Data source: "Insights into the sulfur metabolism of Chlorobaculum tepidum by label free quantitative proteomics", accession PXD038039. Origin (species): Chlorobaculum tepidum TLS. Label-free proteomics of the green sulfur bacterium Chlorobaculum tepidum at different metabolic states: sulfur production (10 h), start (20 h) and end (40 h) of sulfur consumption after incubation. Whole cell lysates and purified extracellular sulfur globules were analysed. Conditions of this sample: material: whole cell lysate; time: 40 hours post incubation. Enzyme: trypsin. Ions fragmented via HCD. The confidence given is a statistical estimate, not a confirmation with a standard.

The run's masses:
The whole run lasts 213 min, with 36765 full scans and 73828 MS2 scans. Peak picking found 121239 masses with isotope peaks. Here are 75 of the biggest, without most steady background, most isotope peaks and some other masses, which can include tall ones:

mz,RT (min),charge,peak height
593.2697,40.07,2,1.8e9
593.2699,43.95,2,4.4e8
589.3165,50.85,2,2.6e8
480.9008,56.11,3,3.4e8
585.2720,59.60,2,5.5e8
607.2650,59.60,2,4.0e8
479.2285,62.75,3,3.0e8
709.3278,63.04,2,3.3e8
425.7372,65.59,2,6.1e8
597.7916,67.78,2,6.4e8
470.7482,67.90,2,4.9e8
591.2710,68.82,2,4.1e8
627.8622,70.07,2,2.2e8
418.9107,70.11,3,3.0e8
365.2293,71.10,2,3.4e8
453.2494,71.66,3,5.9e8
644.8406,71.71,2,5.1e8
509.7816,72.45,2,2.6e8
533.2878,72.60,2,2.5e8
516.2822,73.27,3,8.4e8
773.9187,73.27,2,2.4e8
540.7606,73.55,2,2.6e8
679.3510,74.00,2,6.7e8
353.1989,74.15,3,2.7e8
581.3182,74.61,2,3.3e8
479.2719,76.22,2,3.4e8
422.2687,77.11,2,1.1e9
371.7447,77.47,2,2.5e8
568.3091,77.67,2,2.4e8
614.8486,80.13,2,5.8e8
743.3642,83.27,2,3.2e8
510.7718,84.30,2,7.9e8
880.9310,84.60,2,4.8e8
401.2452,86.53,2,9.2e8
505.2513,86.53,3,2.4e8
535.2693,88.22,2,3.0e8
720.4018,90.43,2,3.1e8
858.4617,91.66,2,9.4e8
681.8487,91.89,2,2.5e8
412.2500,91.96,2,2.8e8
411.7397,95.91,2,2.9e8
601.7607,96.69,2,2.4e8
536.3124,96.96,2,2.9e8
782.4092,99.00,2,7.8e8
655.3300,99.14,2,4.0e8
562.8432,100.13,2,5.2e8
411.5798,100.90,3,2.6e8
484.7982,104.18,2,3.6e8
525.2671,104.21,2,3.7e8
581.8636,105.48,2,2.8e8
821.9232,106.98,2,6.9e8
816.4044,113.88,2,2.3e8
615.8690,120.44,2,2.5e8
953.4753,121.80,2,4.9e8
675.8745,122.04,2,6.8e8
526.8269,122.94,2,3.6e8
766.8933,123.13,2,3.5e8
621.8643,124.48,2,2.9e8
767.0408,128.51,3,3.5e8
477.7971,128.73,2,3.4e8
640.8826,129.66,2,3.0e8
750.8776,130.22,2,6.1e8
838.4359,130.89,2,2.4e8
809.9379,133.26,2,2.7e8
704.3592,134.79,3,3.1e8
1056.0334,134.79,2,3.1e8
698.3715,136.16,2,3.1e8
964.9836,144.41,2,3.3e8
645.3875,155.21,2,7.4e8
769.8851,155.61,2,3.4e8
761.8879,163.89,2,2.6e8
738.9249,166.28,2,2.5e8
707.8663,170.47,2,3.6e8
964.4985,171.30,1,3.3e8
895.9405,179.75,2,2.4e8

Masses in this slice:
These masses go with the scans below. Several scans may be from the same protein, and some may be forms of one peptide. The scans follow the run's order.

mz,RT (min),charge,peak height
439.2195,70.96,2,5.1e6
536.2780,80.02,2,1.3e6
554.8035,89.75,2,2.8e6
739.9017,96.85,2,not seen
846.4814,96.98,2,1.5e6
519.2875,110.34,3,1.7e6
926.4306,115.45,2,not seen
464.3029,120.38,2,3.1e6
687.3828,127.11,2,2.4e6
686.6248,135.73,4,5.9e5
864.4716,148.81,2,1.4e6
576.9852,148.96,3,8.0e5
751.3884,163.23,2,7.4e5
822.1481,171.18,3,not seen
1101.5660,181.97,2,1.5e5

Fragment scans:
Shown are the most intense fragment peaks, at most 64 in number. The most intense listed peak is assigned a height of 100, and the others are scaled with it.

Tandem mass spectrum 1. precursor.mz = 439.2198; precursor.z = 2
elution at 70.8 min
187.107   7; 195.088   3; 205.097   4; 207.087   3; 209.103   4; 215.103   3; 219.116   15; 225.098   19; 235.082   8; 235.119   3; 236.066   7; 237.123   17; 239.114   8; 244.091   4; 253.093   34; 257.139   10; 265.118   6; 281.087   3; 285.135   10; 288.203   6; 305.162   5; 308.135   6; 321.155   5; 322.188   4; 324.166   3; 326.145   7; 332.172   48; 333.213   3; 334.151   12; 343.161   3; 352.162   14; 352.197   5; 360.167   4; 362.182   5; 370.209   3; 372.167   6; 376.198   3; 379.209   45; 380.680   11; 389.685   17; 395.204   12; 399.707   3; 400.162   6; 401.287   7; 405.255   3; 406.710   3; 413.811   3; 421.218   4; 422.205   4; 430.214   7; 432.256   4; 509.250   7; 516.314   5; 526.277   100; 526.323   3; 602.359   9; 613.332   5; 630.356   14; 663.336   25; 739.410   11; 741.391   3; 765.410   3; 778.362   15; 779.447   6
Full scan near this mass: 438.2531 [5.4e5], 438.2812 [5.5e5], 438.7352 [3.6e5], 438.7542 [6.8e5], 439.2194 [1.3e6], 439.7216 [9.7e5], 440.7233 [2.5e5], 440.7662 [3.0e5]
Call: VDHFGFR 99%
From: Glutathione S-transferase, fosfomycin resistance protein, putative (CT0249, Q8KFS3)
Matched peaks:
mz,ion
187.11,a2
205.10,FG internal
215.10,b2
225.10,DH-CO internal
253.09,DH internal
257.14,HF-CO internal
285.14,HF internal
305.16,y2-NH3
322.19,y2
324.17,a3
332.17,y5^2
334.15,b3-H2O
343.16,b6-H2O^2
352.16,b3
362.18,y3-NH3
379.21,y3
380.68,y6-H2O^2
389.69,y6^2
400.16,DHF internal
430.21,p-H2O^2
509.25,y4-NH3
526.28,y4
663.34,y5
778.36,y6

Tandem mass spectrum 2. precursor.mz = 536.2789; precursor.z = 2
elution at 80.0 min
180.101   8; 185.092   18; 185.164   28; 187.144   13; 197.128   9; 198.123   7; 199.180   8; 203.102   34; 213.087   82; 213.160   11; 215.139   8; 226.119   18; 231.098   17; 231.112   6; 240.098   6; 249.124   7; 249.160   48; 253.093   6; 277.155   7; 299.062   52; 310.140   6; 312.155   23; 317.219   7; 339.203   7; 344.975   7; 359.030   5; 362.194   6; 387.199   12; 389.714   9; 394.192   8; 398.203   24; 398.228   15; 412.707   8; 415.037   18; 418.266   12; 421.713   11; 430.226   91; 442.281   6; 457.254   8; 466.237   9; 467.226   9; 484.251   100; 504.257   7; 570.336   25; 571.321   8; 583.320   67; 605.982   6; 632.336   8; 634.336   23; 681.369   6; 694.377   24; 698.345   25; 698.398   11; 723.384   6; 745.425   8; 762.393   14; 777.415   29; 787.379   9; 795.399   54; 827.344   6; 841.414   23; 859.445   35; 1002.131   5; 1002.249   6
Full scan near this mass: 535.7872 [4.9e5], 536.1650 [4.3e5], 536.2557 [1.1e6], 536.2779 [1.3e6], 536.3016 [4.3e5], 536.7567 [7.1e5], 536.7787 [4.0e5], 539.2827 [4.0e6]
Call: YLPDVPPDR 99%
From: PASTA domain-containing protein (CT1205, Q8KD50)
Matched peaks:
mz,ion
249.16,a2
277.16,b2
310.14,PPD internal
312.16,PDV internal
387.20,y3
398.20,y7^2
466.24,y4-H2O
467.23,y4-NH3
484.25,y4
583.32,y5
698.35,y6
795.40,y7
Apparently also in the isolation window: TEM[Oxidation]FETGIK [z=2] - b2 231.10, y3 317.22, y4 418.27, y6 694.38, y7 841.41

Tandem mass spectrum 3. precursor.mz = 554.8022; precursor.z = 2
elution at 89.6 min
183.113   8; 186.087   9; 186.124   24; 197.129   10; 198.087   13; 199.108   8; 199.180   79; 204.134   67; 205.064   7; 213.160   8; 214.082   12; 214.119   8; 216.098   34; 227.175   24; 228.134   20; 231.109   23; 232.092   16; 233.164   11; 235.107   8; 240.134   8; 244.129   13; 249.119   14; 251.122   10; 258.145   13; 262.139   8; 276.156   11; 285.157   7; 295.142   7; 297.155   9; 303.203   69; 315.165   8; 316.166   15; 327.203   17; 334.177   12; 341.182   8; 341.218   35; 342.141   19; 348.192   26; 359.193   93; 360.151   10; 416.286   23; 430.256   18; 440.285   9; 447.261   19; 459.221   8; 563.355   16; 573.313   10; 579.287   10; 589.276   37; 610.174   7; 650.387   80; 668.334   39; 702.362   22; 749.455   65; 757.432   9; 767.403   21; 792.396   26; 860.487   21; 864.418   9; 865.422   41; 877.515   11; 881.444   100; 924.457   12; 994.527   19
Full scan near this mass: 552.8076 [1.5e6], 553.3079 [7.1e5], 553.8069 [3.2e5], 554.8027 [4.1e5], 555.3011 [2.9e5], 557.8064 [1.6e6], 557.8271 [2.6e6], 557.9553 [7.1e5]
Call: SGSQVSFIVGK 99%
From: PASTA domain-containing protein (CT1205, Q8KD50)
Matched peaks:
mz,ion
186.12,y2-H2O
204.13,y2
214.08,b3-H2O
232.09,b3
297.16,SQV-H2O internal
303.20,y3
315.17,SQV internal
316.17,VSF-H2O internal
334.18,VSF internal
342.14,b4-H2O
348.19,SFI internal
360.15,b4
416.29,y4
430.26,y8-H2O^2
447.26,VSFI internal
459.22,b5
563.36,y5
650.39,y6
749.46,y7
860.49,y8-NH3
877.52,y8
Apparently also in the isolation window: SGVYLGPEMR [z=2] - b3 244.13, y5 589.28, y6 702.36, y7 865.42

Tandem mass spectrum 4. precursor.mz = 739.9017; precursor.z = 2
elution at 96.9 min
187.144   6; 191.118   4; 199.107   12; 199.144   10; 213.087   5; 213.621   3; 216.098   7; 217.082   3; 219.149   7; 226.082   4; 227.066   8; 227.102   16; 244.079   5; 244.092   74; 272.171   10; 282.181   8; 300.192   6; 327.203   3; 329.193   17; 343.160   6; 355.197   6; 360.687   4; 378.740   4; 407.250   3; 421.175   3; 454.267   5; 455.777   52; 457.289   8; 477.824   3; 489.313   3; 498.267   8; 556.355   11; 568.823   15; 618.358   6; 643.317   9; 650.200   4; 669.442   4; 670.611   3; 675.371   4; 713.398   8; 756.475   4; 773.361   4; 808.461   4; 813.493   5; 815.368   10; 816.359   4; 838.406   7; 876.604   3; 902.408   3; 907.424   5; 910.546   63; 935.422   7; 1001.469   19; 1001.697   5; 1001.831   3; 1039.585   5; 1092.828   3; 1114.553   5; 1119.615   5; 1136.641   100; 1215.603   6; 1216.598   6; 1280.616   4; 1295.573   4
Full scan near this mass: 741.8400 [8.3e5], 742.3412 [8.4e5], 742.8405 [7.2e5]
Call: DQVPEPGSIVKPGR 99%
From: PASTA domain-containing protein (CT1205, Q8KD50)
Matched peaks:
mz,ion
199.11,PE-CO internal
216.10,a2
226.08,b2-H2O
227.07,b2-NH3
227.10,PE internal
244.09,b2
282.18,SIV-H2O internal
300.19,SIV internal
329.19,y3
343.16,b3
355.20,PGSI internal
378.74,y7^2
407.25,y8^2
454.27,PGSIV internal
455.78,y9^2
457.29,y4
556.36,y5
568.82,y11^2
618.36,y12^2
669.44,y6
756.48,y7
813.49,y8
910.55,y9
1039.59,y10
1119.62,y11-NH3
1136.64,y11

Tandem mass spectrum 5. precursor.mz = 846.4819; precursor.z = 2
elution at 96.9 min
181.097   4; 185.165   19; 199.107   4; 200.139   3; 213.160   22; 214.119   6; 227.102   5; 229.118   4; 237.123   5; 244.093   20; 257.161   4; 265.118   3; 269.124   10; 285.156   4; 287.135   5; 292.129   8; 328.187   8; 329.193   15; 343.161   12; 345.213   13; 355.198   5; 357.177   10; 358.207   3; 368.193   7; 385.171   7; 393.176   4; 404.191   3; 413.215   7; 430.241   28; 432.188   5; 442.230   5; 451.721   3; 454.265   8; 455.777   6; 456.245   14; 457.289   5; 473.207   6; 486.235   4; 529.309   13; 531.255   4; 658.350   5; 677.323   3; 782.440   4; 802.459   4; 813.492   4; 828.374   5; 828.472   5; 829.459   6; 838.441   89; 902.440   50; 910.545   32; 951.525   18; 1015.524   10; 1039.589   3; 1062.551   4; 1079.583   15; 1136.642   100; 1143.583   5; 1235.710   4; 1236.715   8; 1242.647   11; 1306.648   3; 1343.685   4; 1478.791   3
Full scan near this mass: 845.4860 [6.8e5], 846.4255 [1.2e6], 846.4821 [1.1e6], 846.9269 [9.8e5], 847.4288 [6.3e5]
Call: VIDQVPEPGSIVKPGR as its M+1 isotope 99%
From: PASTA domain-containing protein (CT1205, Q8KD50)
Matched peaks:
mz,ion
185.17,a2
213.16,b2
328.19,b3
329.19,y3
343.16,DQV internal
355.20,PGSI internal
357.18,IDQ internal
454.27,PGSIV internal
455.78,y9^2
456.25,b4
457.29,y4
813.49,y8
910.55,y9
1039.59,y10
1136.64,y11
1235.71,y12
1236.72,y12+i
1478.79,y14

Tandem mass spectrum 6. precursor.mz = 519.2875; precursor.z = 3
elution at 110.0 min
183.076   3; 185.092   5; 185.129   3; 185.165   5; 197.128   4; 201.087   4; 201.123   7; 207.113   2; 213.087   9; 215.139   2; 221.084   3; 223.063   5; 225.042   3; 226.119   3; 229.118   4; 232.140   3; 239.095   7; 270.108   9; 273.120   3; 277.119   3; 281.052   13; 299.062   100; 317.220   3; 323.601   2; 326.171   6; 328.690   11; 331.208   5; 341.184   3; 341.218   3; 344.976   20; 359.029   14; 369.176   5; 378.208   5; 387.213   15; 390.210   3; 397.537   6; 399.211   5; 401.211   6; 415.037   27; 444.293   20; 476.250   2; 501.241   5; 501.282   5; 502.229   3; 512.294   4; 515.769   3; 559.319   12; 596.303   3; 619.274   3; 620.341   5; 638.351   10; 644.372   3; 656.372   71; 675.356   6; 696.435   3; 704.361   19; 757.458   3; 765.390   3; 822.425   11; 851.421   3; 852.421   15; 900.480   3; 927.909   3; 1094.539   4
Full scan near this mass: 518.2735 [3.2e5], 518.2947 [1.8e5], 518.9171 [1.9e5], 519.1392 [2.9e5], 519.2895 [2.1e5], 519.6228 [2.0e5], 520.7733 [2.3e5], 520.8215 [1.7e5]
Call: LDKPSYPVPDLVGR 99%
From: PASTA domain-containing protein (CT1205, Q8KD50)
Matched peaks:
mz,ion
201.12,a2
229.12,b2
232.14,y2
326.17,PDL internal
328.69,y6^2
331.21,y3
341.18,DKP internal
401.21,b7^2
444.29,y4
476.25,KPSY internal
559.32,y5
656.37,y6
704.36,b6
900.48,b8

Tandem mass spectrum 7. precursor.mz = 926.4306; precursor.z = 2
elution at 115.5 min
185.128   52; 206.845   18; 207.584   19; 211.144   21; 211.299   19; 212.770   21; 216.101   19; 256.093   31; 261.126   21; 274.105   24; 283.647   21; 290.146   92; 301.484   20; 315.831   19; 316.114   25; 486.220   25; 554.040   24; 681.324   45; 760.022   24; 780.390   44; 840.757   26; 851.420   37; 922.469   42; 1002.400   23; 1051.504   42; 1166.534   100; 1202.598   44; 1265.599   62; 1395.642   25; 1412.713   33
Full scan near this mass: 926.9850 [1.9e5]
Call: LASDAEVDEAAVYLDDR 99%
From: Glutathione S-transferase, fosfomycin resistance protein, putative (CT0249, Q8KFS3)
Matched peaks:
mz,ion
185.13,b2
256.09,ASD-H2O internal
274.11,ASD internal
290.15,y2
316.11,DAE internal
681.32,y5
780.39,y6
851.42,y7
922.47,y8
1051.50,y9
1166.53,y10
1265.60,y11

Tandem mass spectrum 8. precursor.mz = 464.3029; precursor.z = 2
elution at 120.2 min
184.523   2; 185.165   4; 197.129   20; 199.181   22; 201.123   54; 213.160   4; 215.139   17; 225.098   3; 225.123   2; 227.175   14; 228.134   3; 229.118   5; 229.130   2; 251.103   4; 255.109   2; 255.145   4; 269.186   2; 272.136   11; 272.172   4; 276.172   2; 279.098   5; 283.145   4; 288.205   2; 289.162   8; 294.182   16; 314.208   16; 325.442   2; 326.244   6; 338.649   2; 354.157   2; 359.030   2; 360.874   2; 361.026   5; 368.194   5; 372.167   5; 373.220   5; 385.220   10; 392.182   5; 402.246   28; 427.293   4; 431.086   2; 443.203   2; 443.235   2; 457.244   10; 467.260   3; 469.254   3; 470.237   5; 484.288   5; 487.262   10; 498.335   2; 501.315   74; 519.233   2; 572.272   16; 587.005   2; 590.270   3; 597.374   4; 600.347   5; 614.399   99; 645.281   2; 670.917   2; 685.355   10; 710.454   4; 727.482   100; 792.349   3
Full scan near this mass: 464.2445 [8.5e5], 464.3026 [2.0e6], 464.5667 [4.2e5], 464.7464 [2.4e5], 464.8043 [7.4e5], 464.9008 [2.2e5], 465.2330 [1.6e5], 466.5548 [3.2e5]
Call: SIILVLNR 99%
From: PASTA domain-containing protein (CT1205, Q8KD50)
Matched peaks:
mz,ion
185.17,LV-CO internal
199.18,II-CO internal
201.12,b2
213.16,LV internal
227.18,II internal
228.13,LN internal
272.14,y2-NH3
289.16,y2
314.21,b3
326.24,ILV internal
385.22,y3-NH3
402.25,y3
427.29,b4
484.29,y4-NH3
501.32,y4
597.37,y5-NH3
614.40,y5
710.45,y6-NH3
727.48,y6

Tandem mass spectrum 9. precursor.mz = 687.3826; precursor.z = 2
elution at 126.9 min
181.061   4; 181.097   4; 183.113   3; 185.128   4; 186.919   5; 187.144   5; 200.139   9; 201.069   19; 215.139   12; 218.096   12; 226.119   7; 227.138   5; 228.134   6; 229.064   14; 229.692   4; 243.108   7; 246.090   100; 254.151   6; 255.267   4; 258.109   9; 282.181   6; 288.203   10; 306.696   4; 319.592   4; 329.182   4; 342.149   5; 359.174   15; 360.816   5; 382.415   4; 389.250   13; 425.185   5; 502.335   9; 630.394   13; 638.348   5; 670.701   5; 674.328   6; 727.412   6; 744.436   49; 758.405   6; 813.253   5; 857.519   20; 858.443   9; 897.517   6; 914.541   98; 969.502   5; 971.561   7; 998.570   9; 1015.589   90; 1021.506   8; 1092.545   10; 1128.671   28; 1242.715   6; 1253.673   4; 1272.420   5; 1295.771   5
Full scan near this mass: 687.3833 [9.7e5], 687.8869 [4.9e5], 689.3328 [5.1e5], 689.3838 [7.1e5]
Call: MNLTGINQITLR 99%
From: Glutathione S-transferase, fosfomycin resistance protein, putative (CT0249, Q8KFS3)
Matched peaks:
mz,ion
187.14,LT-CO internal
200.14,NL-CO internal
215.14,LT internal
218.10,a2
228.13,NL internal
229.06,b2-NH3
243.11,NQ internal
246.09,b2
288.20,y2
329.18,NLT internal
342.15,b3-NH3
359.17,b3
389.25,y3
502.34,y4
630.39,y5
727.41,y6-NH3
744.44,y6
857.52,y7
897.52,y8-NH3
914.54,y8
998.57,y9-NH3
1015.59,y9
1128.67,y10
1242.72,y11

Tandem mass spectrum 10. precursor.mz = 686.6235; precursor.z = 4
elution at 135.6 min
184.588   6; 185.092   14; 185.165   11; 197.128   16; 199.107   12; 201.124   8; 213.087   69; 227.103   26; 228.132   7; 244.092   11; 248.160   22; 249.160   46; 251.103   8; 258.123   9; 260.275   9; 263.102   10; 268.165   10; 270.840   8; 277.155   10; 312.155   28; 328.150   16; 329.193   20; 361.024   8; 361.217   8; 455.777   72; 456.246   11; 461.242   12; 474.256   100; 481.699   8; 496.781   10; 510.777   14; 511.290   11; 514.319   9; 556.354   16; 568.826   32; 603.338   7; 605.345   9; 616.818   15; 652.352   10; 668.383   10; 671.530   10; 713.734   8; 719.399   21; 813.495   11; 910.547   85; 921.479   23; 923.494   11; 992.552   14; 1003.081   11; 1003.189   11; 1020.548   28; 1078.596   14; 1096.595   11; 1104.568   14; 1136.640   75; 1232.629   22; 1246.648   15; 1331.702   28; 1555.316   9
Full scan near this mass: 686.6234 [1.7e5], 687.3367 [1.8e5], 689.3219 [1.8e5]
Relative to scan 4, the neutral mass is about 1264.68 Da heavier. The peaks in common include scan 4's y3, y5, y8, y9, y9^2, y11 and y11^2.
Call: YLPDVPPDRVIDQVPEPGSIVKPGR 90%
From: PASTA domain-containing protein (CT1205, Q8KD50)
Matched peaks:
mz,ion
249.16,a2
277.16,b2
312.16,PDV internal
329.19,y3
455.78,y9^2
456.25,VIDQ internal
511.29,y10-H2O^2
556.35,y5
568.83,y11^2
719.40,y20^3
813.50,y8
910.55,y9
1078.60,y20^2
1136.64,y11

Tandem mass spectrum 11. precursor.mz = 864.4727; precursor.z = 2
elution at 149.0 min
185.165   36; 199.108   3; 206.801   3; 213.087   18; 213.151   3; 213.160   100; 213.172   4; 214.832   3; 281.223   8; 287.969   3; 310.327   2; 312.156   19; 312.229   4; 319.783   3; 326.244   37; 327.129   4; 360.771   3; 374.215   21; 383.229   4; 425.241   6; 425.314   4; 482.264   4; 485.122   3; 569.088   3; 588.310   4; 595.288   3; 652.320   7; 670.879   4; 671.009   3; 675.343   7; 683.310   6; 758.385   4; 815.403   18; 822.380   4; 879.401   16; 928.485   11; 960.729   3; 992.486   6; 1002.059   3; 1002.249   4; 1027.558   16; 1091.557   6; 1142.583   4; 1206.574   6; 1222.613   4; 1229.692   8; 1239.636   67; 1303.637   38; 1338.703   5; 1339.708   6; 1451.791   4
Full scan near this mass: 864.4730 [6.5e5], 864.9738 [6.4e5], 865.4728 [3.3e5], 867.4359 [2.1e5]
Call: LVIVPDVLGM[Oxidation]SVDQAR 99%
From: PASTA domain-containing protein (CT1205, Q8KD50)
Matched peaks:
mz,ion
185.17,a2
213.09,PD internal
213.16,b2
312.16,VPD internal
312.23,VIV internal
326.24,b3
374.22,y3
425.24,IVPD internal
425.31,b4
482.26,PDVLG internal
588.31,y5
652.32,y12^2
675.34,y6
758.39,y7-CH4SO
815.40,y8-CH4SO
822.38,y7
879.40,y8
928.49,y9-CH4SO
992.49,y9
1027.56,y10-CH4SO
1091.56,y10
1142.58,y11-CH4SO
1206.57,y11
1239.64,y12-CH4SO
1303.64,y12
1338.70,y13-CH4SO
1339.71,y13-CH4SO+i
1451.79,y14-CH4SO

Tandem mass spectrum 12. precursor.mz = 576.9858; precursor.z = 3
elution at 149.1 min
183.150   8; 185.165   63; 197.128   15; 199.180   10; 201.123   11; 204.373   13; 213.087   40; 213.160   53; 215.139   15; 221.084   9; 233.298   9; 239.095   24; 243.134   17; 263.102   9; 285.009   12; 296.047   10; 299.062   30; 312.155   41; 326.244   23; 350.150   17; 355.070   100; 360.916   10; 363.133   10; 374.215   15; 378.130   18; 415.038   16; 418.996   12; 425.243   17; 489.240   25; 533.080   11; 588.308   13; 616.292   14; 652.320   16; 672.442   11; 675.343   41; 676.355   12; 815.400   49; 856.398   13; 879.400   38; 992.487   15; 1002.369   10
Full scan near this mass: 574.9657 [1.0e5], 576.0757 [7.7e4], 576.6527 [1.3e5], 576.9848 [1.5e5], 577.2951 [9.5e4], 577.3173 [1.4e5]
Call: LVIVPDVLGM[Oxidation]SVDQAR as its M+1 isotope 99%
From: PASTA domain-containing protein (CT1205, Q8KD50)
Matched peaks:
mz,ion
185.17,a2
213.16,b2
312.16,VPD internal
326.24,b3
374.22,y3
425.24,IVPD internal
489.24,y4
588.31,y5
652.32,y12^2
675.34,y6
815.40,y8-CH4SO
879.40,y8
992.49,y9

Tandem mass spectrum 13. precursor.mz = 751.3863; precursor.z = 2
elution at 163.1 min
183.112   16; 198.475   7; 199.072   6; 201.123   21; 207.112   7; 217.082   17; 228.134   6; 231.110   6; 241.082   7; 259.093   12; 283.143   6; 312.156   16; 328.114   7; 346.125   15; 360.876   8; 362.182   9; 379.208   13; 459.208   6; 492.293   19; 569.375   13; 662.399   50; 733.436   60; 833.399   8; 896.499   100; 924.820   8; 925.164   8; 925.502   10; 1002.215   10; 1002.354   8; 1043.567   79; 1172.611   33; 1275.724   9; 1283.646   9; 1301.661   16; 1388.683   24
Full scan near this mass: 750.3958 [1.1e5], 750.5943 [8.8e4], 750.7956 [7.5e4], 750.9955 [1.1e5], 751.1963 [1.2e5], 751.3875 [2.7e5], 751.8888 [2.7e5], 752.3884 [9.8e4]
Call: LSEEFYAGILGFR 99%
From: Glutathione S-transferase, fosfomycin resistance protein, putative (CT0249, Q8KFS3)
Matched peaks:
mz,ion
183.11,b2-H2O
199.07,SE-H2O internal
201.12,b2
217.08,SE internal
241.08,EE-H2O internal
259.09,EE internal
312.16,b3-H2O
328.11,SEE-H2O internal
346.13,SEE internal
362.18,y3-NH3
379.21,y3
459.21,b4
492.29,y4
662.40,y6
733.44,y7
896.50,y8
1043.57,y9
1172.61,y10
1283.65,y11-H2O
1301.66,y11
1388.68,y12

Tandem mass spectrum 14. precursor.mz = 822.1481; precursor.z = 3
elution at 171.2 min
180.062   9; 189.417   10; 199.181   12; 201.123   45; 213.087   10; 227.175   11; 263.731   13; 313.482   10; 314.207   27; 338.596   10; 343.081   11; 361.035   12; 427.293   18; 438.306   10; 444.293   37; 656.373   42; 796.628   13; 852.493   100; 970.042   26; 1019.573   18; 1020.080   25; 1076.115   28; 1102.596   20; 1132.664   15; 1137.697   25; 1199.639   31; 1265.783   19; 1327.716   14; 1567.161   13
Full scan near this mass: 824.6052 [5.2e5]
Compared with scan 6, the neutral mass is about 908.58 Da heavier. Recurring here: scan 6's y4 and y6. Shifted by that mass: that scan's b2 to 1137.70 (b10 here).
Call: SIILVLNRLDKPSYPVPDLVGR 90%
From: PASTA domain-containing protein (CT1205, Q8KD50)
Matched peaks:
mz,ion
199.18,II-CO internal
201.12,b2
213.09,PD internal
227.18,II internal
314.21,b3
427.29,b4
444.29,y4
656.37,y6
852.49,y8
970.04,y17^2
1019.57,y18^2
1020.08,y18^2+i
1076.12,y19^2
1102.60,y10
1132.66,y20^2
1137.70,b10
1199.64,y11
1265.78,b11

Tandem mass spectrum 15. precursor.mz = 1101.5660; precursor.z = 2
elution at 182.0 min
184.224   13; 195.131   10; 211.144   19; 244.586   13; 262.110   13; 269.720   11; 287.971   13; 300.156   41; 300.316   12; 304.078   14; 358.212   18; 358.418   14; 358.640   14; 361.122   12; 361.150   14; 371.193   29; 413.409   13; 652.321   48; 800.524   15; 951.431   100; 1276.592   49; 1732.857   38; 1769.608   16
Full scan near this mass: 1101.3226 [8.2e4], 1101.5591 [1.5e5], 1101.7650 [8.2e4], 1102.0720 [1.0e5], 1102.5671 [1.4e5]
Call: AVEAVPLFVPLDPSDGWSFR 90%
From: Aminotransferase (aspC-2, Q8KCN2)
Matched peaks:
mz,ion
211.14,PL internal
300.16,b3
358.21,PLF internal
371.19,b4
652.32,y5
951.43,y8
1276.59,y11
1732.86,y15

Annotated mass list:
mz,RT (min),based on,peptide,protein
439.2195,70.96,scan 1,VDHFGFR,"Glutathione S-transferase, fosfomycin resistance protein, putative (Q8KFS3)"
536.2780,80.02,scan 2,YLPDVPPDR,PASTA domain-containing protein (Q8KD50)
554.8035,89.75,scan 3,SGSQVSFIVGK,PASTA domain-containing protein (Q8KD50)
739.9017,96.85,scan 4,DQVPEPGSIVKPGR,PASTA domain-containing protein (Q8KD50)
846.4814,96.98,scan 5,VIDQVPEPGSIVKPGR as its M+1 isotope,PASTA domain-containing protein (Q8KD50)
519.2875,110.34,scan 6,LDKPSYPVPDLVGR,PASTA domain-containing protein (Q8KD50)
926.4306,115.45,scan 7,LASDAEVDEAAVYLDDR,"Glutathione S-transferase, fosfomycin resistance protein, putative (Q8KFS3)"
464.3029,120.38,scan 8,SIILVLNR,PASTA domain-containing protein (Q8KD50)
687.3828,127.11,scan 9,MNLTGINQITLR,"Glutathione S-transferase, fosfomycin resistance protein, putative (Q8KFS3)"
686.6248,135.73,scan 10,YLPDVPPDRVIDQVPEPGSIVKPGR,PASTA domain-containing protein (Q8KD50)
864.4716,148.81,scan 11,LVIVPDVLGM[Oxidation]SVDQAR,PASTA domain-containing protein (Q8KD50)
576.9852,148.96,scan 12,LVIVPDVLGM[Oxidation]SVDQAR as its M+1 isotope,PASTA domain-containing protein (Q8KD50)
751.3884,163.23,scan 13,LSEEFYAGILGFR,"Glutathione S-transferase, fosfomycin resistance protein, putative (Q8KFS3)"
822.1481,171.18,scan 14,SIILVLNRLDKPSYPVPDLVGR,PASTA domain-containing protein (Q8KD50)
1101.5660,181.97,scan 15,AVEAVPLFVPLDPSDGWSFR,aspC-2

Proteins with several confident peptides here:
- Scans 1, 7, 9 and 13: 4 peptides of Glutathione S-transferase, fosfomycin resistance protein, putative (CT0249, Q8KFS3). These scans cover residues 1-12, 18-30 and 67-90 of its 164 residues.
- Scans 2, 3, 4, 5, 6, 8, 10, 11, 12 and 14: 9 peptides of PASTA domain-containing protein (CT1205, Q8KD50). These scans cover residues 82-128, 174-184 and 194-209 of its 261 residues.